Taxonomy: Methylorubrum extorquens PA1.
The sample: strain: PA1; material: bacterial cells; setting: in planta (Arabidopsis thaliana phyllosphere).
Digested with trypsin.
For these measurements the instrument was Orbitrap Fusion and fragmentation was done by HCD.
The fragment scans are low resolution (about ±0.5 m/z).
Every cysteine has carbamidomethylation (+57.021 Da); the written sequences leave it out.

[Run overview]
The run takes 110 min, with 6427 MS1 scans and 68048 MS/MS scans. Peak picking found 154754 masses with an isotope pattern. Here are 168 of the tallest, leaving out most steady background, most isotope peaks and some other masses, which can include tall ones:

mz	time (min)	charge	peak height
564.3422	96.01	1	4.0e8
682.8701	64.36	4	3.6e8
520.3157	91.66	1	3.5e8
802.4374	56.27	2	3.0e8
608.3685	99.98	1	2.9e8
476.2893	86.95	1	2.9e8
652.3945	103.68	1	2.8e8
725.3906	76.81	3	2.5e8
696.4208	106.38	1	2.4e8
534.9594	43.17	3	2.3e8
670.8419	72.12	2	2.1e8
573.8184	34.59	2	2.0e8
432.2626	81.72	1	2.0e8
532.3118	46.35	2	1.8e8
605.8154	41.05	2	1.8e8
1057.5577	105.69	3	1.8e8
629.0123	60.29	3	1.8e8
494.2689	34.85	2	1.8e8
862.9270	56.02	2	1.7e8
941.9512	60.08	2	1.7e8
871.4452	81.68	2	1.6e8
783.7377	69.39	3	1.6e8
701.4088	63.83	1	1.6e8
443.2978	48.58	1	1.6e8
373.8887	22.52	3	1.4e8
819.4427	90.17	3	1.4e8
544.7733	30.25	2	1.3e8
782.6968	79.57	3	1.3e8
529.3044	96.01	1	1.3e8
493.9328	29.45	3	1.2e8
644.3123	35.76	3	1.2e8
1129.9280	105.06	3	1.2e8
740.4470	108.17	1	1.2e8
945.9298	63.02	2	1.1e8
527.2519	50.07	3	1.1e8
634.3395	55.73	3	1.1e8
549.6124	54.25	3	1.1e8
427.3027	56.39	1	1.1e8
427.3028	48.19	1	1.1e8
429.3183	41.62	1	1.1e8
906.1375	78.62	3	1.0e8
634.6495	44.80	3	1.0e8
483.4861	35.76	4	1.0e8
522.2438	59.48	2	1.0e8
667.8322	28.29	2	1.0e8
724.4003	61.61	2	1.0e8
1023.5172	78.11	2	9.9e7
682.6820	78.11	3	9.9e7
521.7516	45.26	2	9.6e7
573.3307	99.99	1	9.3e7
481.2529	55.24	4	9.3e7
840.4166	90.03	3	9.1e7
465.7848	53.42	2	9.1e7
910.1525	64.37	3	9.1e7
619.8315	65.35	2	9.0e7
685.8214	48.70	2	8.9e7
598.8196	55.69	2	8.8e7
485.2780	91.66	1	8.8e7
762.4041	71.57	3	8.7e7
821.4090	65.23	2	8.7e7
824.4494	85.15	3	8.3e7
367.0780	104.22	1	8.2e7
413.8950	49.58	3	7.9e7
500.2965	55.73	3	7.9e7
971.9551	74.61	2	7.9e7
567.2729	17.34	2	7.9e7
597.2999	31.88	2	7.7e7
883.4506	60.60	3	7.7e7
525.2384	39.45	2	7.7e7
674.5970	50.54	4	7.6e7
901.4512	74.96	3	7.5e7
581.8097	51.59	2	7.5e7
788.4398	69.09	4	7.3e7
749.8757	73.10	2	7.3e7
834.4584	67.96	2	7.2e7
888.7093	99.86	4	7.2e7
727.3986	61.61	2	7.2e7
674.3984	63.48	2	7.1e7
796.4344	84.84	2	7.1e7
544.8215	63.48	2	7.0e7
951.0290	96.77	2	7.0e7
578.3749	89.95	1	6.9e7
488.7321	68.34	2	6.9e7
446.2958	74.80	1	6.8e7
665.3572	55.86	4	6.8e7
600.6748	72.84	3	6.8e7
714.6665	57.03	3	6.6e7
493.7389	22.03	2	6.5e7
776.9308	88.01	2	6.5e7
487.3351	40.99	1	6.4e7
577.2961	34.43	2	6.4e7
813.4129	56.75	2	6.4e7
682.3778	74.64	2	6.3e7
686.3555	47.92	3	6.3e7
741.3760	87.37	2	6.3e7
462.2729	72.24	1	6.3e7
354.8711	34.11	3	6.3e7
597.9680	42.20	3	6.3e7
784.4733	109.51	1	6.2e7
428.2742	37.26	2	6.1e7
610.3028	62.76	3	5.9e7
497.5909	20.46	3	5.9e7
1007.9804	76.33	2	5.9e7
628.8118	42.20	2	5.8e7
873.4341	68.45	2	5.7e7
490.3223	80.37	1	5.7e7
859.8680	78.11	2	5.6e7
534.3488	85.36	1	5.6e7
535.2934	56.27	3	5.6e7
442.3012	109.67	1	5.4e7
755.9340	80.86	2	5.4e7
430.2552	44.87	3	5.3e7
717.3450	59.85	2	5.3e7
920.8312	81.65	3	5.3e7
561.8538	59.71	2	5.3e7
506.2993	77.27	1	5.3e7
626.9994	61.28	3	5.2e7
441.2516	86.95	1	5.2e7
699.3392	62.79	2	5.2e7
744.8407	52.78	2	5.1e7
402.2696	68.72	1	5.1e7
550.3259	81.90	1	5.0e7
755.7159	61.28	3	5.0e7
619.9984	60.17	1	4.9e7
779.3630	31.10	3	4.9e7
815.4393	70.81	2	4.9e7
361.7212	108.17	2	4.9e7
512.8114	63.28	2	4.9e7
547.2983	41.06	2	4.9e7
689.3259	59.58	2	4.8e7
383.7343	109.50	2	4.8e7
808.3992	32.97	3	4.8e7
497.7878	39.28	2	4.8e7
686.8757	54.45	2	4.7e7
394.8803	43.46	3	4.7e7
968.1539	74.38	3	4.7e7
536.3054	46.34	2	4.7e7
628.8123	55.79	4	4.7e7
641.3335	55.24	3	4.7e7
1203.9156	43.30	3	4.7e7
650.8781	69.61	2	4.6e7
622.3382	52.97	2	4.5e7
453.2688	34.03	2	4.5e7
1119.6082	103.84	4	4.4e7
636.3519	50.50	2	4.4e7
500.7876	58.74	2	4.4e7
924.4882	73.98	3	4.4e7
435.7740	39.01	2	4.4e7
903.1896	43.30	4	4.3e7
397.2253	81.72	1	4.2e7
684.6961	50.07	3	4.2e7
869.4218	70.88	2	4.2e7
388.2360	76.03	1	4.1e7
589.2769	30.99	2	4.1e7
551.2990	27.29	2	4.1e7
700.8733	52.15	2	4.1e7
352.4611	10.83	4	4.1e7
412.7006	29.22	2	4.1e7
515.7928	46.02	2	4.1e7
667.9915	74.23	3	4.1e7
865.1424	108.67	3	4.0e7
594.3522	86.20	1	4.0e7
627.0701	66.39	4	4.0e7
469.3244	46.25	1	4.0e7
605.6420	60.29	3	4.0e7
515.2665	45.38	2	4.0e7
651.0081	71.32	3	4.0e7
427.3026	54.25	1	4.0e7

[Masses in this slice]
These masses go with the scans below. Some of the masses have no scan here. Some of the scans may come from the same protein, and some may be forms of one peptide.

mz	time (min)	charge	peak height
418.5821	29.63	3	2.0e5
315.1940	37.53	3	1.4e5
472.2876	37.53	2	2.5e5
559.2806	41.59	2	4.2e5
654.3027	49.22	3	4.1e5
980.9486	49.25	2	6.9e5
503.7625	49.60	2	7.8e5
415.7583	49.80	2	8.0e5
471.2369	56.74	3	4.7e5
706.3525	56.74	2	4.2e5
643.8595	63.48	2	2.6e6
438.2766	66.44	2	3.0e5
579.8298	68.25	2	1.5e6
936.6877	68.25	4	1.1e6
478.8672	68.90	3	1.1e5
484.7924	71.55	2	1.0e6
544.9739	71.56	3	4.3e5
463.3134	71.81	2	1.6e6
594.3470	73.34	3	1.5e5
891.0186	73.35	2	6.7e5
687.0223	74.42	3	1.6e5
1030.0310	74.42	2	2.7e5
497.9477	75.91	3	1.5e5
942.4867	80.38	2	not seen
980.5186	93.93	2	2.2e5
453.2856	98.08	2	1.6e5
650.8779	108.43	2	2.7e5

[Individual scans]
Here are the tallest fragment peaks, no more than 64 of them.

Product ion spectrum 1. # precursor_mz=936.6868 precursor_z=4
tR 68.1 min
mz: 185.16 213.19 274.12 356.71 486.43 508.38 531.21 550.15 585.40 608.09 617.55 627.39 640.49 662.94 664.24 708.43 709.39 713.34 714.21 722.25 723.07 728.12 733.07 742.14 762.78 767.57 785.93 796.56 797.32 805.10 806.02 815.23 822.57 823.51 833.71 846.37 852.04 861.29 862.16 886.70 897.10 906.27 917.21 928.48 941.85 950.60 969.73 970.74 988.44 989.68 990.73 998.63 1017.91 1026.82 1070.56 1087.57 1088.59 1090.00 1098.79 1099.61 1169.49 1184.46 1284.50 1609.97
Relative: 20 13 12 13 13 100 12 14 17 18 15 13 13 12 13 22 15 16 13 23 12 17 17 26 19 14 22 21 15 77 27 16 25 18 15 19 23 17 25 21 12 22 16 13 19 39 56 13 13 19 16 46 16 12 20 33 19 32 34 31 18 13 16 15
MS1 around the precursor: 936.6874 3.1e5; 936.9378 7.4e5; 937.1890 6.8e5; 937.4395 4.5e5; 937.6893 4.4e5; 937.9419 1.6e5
Annotation: no ion series assigned
Likeliest peptide: no confident match

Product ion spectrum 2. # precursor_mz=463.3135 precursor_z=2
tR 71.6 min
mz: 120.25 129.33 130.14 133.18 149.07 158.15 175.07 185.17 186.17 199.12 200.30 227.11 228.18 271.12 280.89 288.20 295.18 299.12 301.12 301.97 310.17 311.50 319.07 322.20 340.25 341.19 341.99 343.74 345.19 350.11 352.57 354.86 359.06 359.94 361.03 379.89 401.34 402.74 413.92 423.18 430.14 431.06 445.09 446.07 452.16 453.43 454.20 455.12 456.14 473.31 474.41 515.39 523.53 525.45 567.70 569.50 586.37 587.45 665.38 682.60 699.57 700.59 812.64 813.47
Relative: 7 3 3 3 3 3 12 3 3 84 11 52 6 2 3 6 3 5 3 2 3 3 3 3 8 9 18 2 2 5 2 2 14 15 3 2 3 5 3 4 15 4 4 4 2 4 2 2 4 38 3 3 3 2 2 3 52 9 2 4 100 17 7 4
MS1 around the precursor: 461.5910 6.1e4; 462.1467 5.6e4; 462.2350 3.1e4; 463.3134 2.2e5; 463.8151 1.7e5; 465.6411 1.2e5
Annotation: 175.07 (y1), 288.20 (y2), 359.06 (y3), 473.31 (y4), 586.37 (y5), 699.57 (y6), 227.11 (b2), 340.25 (b3), 453.43 (b4), 271.12 (y2-NH3), 341.19 (y3-H2O), 322.20 (b3-H2O), 199.12 (a2), 474.41 (y4 13C), 587.45 (y5 13C), 700.59 (y6 13C)
Likeliest peptide: LLLLNALR (high)
From: Glycine--tRNA ligase beta subunit (glyS, B7KUK7, Methylorubrum extorquens)

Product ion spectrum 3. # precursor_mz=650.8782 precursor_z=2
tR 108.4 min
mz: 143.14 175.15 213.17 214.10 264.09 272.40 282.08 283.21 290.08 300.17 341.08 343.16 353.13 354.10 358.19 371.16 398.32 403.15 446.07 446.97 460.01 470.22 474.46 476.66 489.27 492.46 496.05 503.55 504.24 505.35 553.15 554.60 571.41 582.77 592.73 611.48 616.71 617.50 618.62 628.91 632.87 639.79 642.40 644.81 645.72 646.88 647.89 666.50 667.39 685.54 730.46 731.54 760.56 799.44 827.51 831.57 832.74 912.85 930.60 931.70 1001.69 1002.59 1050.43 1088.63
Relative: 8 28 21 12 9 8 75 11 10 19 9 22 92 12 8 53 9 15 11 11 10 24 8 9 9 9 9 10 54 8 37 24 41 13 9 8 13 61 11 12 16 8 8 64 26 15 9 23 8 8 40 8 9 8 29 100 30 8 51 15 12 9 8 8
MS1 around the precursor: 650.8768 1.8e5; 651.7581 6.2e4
Annotation: 175.15 (y1), 930.60 (y8), 1001.69 (y9), 300.17 (b3), 371.16 (b4), 282.08 (b3-H2O), 353.13 (b4-H2O), 827.51 (b8-NH3), 343.16 (a4), 354.10 (b4-H2O 13C), 931.70 (y8 13C), 1002.59 (y9 13C)
Likeliest peptide: VSIARAFVANPR (fairly high)
From: ABC transporter ATP-binding protein (KEC54_01415, A0AAX3WFJ8, Methylorubrum extorquens)

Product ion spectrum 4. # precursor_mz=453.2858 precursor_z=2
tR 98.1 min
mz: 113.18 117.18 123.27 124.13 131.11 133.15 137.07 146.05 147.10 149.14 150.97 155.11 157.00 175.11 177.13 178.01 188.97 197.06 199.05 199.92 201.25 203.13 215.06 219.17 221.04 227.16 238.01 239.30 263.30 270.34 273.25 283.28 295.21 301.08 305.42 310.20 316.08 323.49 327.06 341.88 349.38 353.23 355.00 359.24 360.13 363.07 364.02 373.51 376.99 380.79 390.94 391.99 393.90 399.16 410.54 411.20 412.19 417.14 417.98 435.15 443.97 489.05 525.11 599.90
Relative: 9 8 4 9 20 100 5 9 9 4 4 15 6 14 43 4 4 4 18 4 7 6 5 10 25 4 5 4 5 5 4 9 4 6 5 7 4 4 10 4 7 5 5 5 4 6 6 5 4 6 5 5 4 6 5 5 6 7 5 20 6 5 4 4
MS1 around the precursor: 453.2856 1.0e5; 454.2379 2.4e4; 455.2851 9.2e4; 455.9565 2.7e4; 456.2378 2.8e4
Annotation: no ion series assigned
Likeliest peptide: not identified

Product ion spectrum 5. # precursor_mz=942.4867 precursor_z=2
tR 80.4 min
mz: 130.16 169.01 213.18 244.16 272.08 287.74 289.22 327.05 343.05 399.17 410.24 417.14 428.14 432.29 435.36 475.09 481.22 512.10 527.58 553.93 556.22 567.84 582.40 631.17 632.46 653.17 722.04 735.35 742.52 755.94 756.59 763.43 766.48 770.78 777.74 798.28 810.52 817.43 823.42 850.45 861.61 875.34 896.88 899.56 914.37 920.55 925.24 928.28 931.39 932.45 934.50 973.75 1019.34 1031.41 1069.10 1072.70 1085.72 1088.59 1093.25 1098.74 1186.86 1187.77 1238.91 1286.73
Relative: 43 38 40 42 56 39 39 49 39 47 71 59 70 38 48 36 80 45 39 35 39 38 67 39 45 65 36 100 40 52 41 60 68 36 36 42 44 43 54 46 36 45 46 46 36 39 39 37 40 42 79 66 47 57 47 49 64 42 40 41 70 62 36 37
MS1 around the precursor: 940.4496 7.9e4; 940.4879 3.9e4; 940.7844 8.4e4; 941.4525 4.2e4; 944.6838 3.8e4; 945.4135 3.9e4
Annotation: no ion series assigned
Likeliest peptide: unassigned

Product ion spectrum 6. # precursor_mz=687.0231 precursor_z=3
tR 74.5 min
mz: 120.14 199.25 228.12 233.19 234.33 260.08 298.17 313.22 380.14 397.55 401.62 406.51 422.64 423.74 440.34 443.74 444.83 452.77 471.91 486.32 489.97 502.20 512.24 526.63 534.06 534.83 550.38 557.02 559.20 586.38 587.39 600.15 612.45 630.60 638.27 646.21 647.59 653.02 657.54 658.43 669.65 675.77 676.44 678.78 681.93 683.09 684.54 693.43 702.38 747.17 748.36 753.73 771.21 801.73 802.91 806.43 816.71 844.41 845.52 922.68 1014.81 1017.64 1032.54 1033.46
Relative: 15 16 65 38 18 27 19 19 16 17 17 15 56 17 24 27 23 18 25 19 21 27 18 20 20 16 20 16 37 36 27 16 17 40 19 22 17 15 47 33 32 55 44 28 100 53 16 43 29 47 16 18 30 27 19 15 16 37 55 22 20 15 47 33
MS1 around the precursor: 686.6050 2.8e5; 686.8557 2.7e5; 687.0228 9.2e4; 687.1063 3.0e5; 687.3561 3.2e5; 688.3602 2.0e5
Annotation: 502.20 (y4), 747.17 (y7), 844.41 (y8), 422.64 (y8 2+), 801.73 (y15 2+), 559.20 (b5), 526.63 (b10 2+), 676.44 (b13-H2O 2+), 748.36 (y7 13C)
Likeliest peptide: LSQETVLLAPYPGGMPTER (fairly high)
From: Uncharacterized protein (BK022_00450, A0A1S1PE65, Methylorubrum extorquens)

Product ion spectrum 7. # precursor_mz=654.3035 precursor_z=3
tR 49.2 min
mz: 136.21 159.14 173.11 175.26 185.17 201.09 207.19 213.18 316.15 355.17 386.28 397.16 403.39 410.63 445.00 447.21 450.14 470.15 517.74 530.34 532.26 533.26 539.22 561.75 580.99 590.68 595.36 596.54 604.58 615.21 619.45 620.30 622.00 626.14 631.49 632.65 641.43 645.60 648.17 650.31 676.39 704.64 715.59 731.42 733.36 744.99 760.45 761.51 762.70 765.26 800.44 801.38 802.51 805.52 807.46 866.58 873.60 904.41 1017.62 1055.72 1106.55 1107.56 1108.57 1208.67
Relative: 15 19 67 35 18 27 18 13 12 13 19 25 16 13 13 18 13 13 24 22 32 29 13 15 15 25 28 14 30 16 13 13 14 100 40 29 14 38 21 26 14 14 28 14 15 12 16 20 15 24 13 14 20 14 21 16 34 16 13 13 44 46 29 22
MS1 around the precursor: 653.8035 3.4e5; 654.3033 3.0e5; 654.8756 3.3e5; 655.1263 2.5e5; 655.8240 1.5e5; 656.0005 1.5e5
Annotation: 175.26 (y1), 530.34 (y4), 715.59 (y6), 802.51 (y7), 873.60 (y8), 904.41 (b9), 1017.62 (b10), 765.26 (b16 2+), 641.43 (y5-NH3), 532.26 (b5-H2O), 207.19 (a2), 619.45 (a6), 805.52 (a8), 136.21 (imm. Y)
Likeliest peptide: AYDEAPDAALAASGQPEER (fairly high)
From: Glycine--tRNA ligase beta subunit (glyS, B7KUK7, Methylorubrum extorquens)

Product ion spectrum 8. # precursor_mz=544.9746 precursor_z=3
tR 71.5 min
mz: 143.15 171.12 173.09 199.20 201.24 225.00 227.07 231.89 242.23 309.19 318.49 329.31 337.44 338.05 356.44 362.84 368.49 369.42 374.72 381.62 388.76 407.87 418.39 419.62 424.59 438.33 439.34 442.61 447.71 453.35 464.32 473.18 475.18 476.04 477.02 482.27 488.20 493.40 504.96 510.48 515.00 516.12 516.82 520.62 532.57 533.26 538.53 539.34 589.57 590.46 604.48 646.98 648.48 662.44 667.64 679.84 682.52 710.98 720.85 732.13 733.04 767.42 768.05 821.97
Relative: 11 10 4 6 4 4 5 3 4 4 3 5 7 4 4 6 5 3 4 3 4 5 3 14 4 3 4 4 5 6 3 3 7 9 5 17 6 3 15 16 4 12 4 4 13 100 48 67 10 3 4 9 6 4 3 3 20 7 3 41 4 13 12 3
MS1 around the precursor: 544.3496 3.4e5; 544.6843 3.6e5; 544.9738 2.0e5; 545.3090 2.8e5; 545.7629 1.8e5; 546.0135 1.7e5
Annotation: 533.26 (y9 2+), 589.57 (y10 2+), 646.98 (y11 2+), 682.52 (y12 2+), 732.13 (y13 2+), 767.42 (y14 2+), 171.12 (b2), 143.15 (a2), 242.23 (a3), 539.34 (precursor-H2O 3+)
Likeliest peptide: VAVADLDRLTAIYGR (high)
From: Succinyl-diaminopimelate desuccinylase (dapE, A9W376, Methylorubrum extorquens)

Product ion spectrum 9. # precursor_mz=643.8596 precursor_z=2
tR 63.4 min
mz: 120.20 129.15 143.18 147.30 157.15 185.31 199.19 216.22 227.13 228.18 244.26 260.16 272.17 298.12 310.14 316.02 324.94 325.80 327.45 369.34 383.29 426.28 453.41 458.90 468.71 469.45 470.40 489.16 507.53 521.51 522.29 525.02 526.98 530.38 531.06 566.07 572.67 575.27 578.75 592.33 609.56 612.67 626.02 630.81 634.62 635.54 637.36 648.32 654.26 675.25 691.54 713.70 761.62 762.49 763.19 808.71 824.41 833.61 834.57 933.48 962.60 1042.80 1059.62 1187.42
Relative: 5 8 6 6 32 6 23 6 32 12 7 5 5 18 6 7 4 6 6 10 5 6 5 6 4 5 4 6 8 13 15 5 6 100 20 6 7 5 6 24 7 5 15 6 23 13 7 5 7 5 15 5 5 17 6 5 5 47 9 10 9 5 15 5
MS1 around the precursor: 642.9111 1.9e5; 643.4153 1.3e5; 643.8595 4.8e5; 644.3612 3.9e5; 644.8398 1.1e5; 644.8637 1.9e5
Annotation: 147.30 (y1), 260.16 (y2), 592.33 (y5), 691.54 (y6), 762.49 (y7), 833.61 (y8), 962.60 (y9), 1059.62 (y10), 530.38 (y10 2+), 157.15 (b2), 228.18 (b3), 575.27 (y5-NH3), 521.51 (y10-H2O 2+), 426.28 (a5), 120.20 (imm. F), 834.57 (y8 13C)
Likeliest peptide: VGAPEAAVQGFLK (high)
From: Glycine--tRNA ligase beta subunit (glyS, B7KUK7, Methylorubrum extorquens)

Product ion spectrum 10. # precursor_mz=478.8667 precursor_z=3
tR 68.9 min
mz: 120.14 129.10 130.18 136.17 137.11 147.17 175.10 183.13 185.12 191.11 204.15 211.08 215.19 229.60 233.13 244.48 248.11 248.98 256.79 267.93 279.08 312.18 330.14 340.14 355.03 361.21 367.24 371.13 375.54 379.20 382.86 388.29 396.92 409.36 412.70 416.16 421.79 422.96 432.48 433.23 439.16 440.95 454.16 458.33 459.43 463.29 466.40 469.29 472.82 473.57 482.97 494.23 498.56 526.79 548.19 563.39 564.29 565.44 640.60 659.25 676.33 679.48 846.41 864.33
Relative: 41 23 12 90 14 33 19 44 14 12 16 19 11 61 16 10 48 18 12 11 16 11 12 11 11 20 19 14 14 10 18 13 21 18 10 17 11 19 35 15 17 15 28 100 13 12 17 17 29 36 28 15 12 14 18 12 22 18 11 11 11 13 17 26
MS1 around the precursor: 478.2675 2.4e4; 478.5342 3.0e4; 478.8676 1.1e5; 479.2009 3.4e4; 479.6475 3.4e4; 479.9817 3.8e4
Annotation: no ion series assigned
Likeliest peptide: no peptide assigned

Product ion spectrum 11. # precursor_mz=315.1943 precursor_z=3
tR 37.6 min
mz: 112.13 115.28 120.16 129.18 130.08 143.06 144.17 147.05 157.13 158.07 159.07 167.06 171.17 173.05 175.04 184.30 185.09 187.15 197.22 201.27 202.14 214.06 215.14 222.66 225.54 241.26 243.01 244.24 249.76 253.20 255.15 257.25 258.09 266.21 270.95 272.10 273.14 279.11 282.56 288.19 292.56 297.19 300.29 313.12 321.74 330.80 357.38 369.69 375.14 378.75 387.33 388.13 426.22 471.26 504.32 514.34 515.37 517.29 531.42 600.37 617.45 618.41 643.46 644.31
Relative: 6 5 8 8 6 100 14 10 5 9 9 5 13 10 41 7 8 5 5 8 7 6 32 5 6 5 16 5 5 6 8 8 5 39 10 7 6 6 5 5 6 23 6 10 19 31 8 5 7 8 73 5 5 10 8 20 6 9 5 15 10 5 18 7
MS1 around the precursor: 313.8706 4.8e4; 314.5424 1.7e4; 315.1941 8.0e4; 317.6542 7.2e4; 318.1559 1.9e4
Annotation: 175.04 (y1), 288.19 (y2), 375.14 (y3), 531.42 (y4), 266.21 (y4 2+), 330.80 (y5 2+), 387.33 (y6 2+), 171.17 (b2), 158.07 (y1-NH3), 514.34 (y4-NH3), 321.74 (y5-H2O 2+), 143.06 (a2), 515.37 (y4-NH3 13C)
Likeliest peptide: AVIERSLR (high)
From: Glycine--tRNA ligase beta subunit (glyS, B7KUK7, Methylorubrum extorquens)

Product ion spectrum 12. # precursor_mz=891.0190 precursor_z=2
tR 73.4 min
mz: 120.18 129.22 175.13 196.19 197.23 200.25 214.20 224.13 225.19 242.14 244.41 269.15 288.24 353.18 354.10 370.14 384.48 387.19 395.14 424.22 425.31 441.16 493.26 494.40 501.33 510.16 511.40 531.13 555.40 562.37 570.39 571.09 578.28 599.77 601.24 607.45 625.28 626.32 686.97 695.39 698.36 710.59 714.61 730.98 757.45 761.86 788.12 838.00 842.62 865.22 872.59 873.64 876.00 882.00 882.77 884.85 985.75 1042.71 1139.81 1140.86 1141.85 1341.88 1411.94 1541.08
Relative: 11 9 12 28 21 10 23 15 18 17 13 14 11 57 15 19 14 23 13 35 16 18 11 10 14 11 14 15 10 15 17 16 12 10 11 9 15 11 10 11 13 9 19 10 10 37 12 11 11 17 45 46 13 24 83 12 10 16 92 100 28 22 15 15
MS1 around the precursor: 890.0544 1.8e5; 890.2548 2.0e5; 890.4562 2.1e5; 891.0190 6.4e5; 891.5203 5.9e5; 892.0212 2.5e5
Annotation: 175.13 (y1), 288.24 (y2), 387.19 (y3), 714.61 (y6), 872.59 (y8), 985.75 (y9), 493.26 (y9 2+), 1042.71 (y10), 1139.81 (y11), 570.39 (y11 2+), 1411.94 (y14), 242.14 (b2), 370.14 (b3), 441.16 (b4), 224.13 (b2-H2O), 225.19 (b2-NH3), 353.18 (b3-NH3), 424.22 (b4-NH3), 510.16 (b5-H2O), 511.40 (b5-NH3), 625.28 (b6-NH3), 214.20 (a2), 882.00 (precursor-H2O 2+), 354.10 (b3-NH3 13C)
Likeliest peptide: QIQASNPGLGTTIIVLR (high)
From: Uncharacterized protein (BK022_00450, A0A1S1PE65, Methylorubrum extorquens)

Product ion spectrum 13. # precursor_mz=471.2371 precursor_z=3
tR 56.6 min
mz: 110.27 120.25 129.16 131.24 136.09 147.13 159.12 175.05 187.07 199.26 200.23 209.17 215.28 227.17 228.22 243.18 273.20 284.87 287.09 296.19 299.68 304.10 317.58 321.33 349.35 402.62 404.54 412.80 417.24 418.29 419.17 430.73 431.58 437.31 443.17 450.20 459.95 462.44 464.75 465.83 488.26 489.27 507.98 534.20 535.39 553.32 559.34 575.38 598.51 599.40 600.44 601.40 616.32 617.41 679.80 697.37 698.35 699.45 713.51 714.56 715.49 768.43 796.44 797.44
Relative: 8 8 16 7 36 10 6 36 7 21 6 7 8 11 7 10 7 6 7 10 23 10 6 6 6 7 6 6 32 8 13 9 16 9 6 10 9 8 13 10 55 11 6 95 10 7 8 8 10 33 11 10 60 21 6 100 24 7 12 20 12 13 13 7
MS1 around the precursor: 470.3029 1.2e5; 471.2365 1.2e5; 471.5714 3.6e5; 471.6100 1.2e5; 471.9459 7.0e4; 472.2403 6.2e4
Annotation: 175.05 (y1), 304.10 (y2), 417.24 (y3), 209.17 (y3 2+), 488.26 (y4), 616.32 (y5), 419.17 (b3), 534.20 (b4), 697.37 (b5), 796.44 (b6), 299.68 (y5-H2O 2+), 430.73 (y7-H2O 2+), 129.16 (a1), 136.09 (imm. Y), 418.29 (y3 13C), 489.27 (y4 13C), 535.39 (b4 13C), 617.41 (y5 13C), 698.35 (b5 13C), 797.44 (b6 13C)
Likeliest peptide: RFDDYVQALER (high)
From: Glycine--tRNA ligase beta subunit (glyS, B7KUK7, Methylorubrum extorquens)

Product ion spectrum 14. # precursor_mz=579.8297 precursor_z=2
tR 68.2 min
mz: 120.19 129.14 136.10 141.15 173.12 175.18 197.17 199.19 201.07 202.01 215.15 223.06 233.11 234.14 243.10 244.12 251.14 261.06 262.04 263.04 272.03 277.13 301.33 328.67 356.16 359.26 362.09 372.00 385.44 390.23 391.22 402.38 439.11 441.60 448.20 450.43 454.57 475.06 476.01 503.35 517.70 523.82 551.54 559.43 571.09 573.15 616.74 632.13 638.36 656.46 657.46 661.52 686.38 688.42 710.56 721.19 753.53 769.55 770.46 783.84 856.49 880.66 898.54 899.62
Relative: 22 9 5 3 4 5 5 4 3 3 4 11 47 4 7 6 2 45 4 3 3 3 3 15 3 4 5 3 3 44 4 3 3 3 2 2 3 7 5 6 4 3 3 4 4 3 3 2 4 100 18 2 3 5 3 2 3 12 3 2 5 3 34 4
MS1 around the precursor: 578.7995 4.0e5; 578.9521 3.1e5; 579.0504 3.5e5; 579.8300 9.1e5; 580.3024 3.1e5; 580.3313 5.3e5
Annotation: 175.18 (y1), 359.26 (y3), 559.43 (y5), 656.46 (y6), 328.67 (y6 2+), 769.55 (y7), 898.54 (y8), 261.06 (b2), 390.23 (b3), 503.35 (b4), 638.36 (y6-H2O), 243.10 (b2-H2O), 233.11 (a2), 391.22 (b3 13C), 657.46 (y6 13C), 770.46 (y7 13C), 899.62 (y8 13C)
Likeliest peptide: FLEIPAEAIR (high)
From: Glycine--tRNA ligase beta subunit (glyS, B7KUK7, Methylorubrum extorquens)

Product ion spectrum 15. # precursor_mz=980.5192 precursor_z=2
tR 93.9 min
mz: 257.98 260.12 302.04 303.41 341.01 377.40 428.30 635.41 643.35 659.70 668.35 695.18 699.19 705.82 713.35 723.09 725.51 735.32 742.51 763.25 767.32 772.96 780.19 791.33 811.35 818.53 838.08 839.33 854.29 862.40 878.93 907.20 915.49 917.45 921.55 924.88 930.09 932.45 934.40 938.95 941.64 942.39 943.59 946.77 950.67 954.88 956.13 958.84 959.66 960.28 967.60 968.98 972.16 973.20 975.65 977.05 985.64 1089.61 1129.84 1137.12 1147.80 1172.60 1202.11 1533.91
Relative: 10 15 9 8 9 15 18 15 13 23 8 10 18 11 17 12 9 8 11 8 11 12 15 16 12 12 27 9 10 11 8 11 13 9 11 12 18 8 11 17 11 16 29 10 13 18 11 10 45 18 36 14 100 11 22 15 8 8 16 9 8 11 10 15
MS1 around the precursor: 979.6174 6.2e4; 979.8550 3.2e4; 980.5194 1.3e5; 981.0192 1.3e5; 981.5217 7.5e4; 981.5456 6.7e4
Annotation: no ion series assigned
Likeliest peptide: no reliable match

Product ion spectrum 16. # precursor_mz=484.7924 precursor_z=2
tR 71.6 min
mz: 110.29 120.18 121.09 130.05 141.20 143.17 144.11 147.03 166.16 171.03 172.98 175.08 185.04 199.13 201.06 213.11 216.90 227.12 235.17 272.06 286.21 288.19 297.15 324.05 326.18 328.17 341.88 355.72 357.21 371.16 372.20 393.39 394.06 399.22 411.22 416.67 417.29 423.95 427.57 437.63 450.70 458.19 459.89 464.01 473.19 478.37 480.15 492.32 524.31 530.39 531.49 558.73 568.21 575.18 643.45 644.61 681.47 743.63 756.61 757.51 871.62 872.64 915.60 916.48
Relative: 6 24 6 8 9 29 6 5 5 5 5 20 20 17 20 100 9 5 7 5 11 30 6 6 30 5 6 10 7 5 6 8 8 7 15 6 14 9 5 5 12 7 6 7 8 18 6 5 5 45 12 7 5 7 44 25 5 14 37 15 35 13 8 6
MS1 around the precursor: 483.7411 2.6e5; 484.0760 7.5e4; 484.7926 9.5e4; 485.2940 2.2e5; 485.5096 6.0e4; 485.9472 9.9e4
Annotation: 175.08 (y1), 288.19 (y2), 417.29 (y3), 530.39 (y4), 643.45 (y5), 756.61 (y6), 871.62 (y7), 213.11 (b2), 326.18 (b3), 681.47 (b6), 399.22 (y3-H2O), 185.04 (a2), 531.49 (y4 13C), 644.61 (y5 13C), 757.51 (y6 13C), 872.64 (y7 13C)
Likeliest peptide: PDLLLELR (high)
From: Glycine--tRNA ligase beta subunit (glyS, B7KUK7, Methylorubrum extorquens)

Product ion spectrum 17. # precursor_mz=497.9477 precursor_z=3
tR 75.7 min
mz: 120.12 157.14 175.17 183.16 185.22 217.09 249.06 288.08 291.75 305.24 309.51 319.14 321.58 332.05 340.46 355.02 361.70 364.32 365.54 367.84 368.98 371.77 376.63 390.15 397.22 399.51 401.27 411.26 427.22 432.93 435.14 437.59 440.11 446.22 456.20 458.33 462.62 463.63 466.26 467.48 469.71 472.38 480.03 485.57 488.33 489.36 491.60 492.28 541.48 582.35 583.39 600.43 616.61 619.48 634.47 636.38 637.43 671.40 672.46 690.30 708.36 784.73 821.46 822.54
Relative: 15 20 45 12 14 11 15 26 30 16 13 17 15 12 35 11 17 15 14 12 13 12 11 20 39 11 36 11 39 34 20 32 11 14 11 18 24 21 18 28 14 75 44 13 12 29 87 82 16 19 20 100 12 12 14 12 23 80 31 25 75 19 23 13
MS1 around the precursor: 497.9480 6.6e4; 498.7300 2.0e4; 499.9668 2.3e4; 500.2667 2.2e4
Annotation: 175.17 (y1), 401.27 (y3), 472.38 (y4), 600.43 (y5), 671.40 (y6), 427.22 (b4), 637.43 (b6), 708.36 (b7), 821.46 (b8), 411.26 (b8 2+), 157.14 (y1-H2O), 583.39 (y5-NH3), 492.28 (precursor-H2O 3+), 672.46 (y6 13C), 822.54 (b8 13C)
Likeliest peptide: SDHSPLALAQALIR (high)
From: Succinyl-diaminopimelate desuccinylase (dapE, A9W376, Methylorubrum extorquens)

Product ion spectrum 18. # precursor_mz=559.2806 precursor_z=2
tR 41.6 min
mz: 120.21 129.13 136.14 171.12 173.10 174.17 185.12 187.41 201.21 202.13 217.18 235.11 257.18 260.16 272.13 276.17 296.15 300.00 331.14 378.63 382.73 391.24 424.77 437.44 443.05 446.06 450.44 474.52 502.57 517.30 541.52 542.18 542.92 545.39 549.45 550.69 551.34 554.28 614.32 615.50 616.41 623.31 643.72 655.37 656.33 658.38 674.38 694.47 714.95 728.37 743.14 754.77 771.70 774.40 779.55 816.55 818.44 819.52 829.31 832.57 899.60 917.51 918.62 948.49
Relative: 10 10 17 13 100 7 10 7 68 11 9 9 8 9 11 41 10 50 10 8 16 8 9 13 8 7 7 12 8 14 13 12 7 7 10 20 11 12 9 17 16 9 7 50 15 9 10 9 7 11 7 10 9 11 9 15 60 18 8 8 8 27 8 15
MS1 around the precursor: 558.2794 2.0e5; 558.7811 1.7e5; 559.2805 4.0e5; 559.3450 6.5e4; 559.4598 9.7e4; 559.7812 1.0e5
Annotation: 276.17 (y2), 391.24 (y3), 554.28 (y4), 655.37 (y5), 818.44 (y6), 917.51 (y7), 201.21 (b2), 450.44 (y7-H2O 2+), 173.10 (a2), 136.14 (imm. Y), 656.33 (y5 13C), 819.52 (y6 13C), 918.62 (y7 13C)
Likeliest peptide: SLVYTYDTR (high)
From: Putative ABC transporter, ATPase (TK0001_6081, A0A2N9AZ95, Methylorubrum extorquens)

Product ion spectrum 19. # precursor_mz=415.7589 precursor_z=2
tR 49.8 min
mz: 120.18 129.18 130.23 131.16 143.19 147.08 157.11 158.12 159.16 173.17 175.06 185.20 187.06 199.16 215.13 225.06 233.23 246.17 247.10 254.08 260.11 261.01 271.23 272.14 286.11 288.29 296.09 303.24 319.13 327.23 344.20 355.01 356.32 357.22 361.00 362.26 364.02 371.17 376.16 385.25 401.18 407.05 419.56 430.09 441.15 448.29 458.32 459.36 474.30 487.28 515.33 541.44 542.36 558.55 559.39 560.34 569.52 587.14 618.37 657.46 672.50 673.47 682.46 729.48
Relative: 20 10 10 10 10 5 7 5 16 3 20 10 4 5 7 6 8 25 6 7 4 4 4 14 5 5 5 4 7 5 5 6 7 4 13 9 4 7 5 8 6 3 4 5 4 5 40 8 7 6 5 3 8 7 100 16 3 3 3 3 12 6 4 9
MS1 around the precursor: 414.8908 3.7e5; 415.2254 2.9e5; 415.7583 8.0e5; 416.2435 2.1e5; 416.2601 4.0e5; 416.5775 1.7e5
Annotation: 175.06 (y1), 288.29 (y2), 458.32 (y4), 559.39 (y5), 672.50 (y6), 729.48 (y7), 159.16 (b2), 272.14 (b3), 157.11 (y1-H2O), 541.44 (y5-H2O), 542.36 (y5-NH3), 254.08 (b3-H2O), 131.16 (a2), 515.33 (a6), 459.36 (y4 13C), 560.34 (y5 13C), 673.47 (y6 13C)
Likeliest peptide: TGITGLLR (high)
From: Putative ABC transporter, ATPase (TK0001_6081, A0A2N9AZ95, Methylorubrum extorquens)

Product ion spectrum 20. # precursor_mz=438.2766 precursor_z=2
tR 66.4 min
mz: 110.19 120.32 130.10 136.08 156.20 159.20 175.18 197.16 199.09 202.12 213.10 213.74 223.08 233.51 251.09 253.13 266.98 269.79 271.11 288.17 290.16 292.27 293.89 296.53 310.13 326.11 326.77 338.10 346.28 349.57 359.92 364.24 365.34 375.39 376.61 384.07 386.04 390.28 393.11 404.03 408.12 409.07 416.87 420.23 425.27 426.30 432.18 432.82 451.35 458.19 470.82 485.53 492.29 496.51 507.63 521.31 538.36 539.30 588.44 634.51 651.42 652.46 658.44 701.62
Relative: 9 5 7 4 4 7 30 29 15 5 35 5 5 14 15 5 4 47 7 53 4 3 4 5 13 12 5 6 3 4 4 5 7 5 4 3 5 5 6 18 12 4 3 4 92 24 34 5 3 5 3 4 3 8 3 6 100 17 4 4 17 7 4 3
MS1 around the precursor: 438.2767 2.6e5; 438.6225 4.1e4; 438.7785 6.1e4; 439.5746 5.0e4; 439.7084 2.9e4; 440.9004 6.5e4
Annotation: 175.18 (y1), 288.17 (y2), 425.27 (y3), 538.36 (y4), 269.79 (y4 2+), 651.42 (y5), 326.11 (y5 2+), 451.35 (b4), 588.44 (b5), 521.31 (y4-NH3), 197.16 (a2), 310.13 (a3), 110.19 (imm. H), 426.30 (y3 13C), 539.30 (y4 13C), 652.46 (y5 13C)
Likeliest peptide: [Gln->pyro-Glu]-QLILHLR (high)
From: Putative ABC transporter, ATPase (TK0001_6081, A0A2N9AZ95, Methylorubrum extorquens)

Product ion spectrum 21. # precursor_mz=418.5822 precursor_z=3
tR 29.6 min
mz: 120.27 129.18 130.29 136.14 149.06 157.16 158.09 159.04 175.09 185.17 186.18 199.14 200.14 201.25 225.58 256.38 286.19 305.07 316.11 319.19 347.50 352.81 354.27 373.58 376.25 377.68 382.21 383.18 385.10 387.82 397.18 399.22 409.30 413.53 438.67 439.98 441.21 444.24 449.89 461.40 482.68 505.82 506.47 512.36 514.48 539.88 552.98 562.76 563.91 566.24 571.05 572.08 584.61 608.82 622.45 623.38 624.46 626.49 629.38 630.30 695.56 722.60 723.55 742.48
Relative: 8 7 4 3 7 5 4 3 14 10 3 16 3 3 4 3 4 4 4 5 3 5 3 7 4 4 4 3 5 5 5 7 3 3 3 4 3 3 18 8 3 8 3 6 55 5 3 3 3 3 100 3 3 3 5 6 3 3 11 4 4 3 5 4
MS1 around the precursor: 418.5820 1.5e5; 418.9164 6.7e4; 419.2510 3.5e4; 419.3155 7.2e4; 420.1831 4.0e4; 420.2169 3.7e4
Annotation: 175.09 (y1), 629.38 (y6), 742.48 (y7), 449.89 (y8 2+), 514.48 (y9 2+), 571.05 (y10 2+), 512.36 (b4), 722.60 (b6), 199.14 (a2), 630.30 (y6 13C)
Likeliest peptide: ILERLPAQGTR (high)
From: Palmitoyl-protein thioesterase ABHD10, mitochondrial (BK022_09840, A0A1S1P821, Methylorubrum extorquens)

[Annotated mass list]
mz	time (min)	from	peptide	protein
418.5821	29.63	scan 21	ILERLPAQGTR	Palmitoyl-protein thioesterase ABHD10, mitochondrial (A0A1S1P821)
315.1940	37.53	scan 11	AVIERSLR	glyS
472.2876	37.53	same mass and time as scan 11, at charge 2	AVIERSLR	glyS
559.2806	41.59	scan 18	SLVYTYDTR	Putative ABC transporter, ATPase (A0A2N9AZ95)
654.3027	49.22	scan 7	AYDEAPDAALAASGQPEER	glyS
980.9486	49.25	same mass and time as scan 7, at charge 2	AYDEAPDAALAASGQPEER	glyS
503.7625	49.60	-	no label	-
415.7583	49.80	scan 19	TGITGLLR	Putative ABC transporter, ATPase (A0A2N9AZ95)
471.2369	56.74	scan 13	RFDDYVQALER	glyS
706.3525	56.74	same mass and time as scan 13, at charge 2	RFDDYVQALER	glyS
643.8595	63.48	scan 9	VGAPEAAVQGFLK	glyS
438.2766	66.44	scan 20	[Gln->pyro-Glu]-QLILHLR	Putative ABC transporter, ATPase (A0A2N9AZ95)
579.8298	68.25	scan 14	FLEIPAEAIR	glyS
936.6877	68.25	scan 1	no label	-
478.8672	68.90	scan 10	no label	-
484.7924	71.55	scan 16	PDLLLELR	glyS
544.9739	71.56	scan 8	VAVADLDRLTAIYGR	dapE
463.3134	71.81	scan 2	LLLLNALR	glyS
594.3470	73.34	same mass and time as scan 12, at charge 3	QIQASNPGLGTTIIVLR	Uncharacterized protein (A0A1S1PE65)
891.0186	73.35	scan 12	QIQASNPGLGTTIIVLR	Uncharacterized protein (A0A1S1PE65)
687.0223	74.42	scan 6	LSQETVLLAPYPGGMPTER	Uncharacterized protein (A0A1S1PE65)
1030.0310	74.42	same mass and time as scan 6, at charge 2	LSQETVLLAPYPGGMPTER	Uncharacterized protein (A0A1S1PE65)
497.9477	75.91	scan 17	SDHSPLALAQALIR	dapE
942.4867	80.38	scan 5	no label	-
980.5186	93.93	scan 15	no label	-
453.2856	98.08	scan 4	no label	-
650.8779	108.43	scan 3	VSIARAFVANPR	ABC transporter ATP-binding protein (A0AAX3WFJ8)

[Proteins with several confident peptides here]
- Scans 2, 7, 9, 11, 13, 14 and 16: 7 peptides of Glycine--tRNA ligase beta subunit (glyS, B7KUK7, Methylorubrum extorquens). These scans cover residues 2-9, 75-87, 204-214, 271-280, 494-501, 600-618 and 675-682 of its 696 residues.
- Scans 6 and 12: 2 peptides of Uncharacterized protein (BK022_00450, A0A1S1PE65, Methylorubrum extorquens). These scans cover residues 7-23 and 52-70 of its 103 residues.
- Scans 8 and 17: 2 peptides of Succinyl-diaminopimelate desuccinylase (dapE, A9W376, Methylorubrum extorquens). These scans cover residues 2-15 and 365-379 of its 385 residues.
- Scans 18, 19 and 20: 3 peptides of Putative ABC transporter, ATPase (TK0001_6081, A0A2N9AZ95, Methylorubrum extorquens). These scans cover residues 229-235, 258-266 and 270-277 of its 308 residues.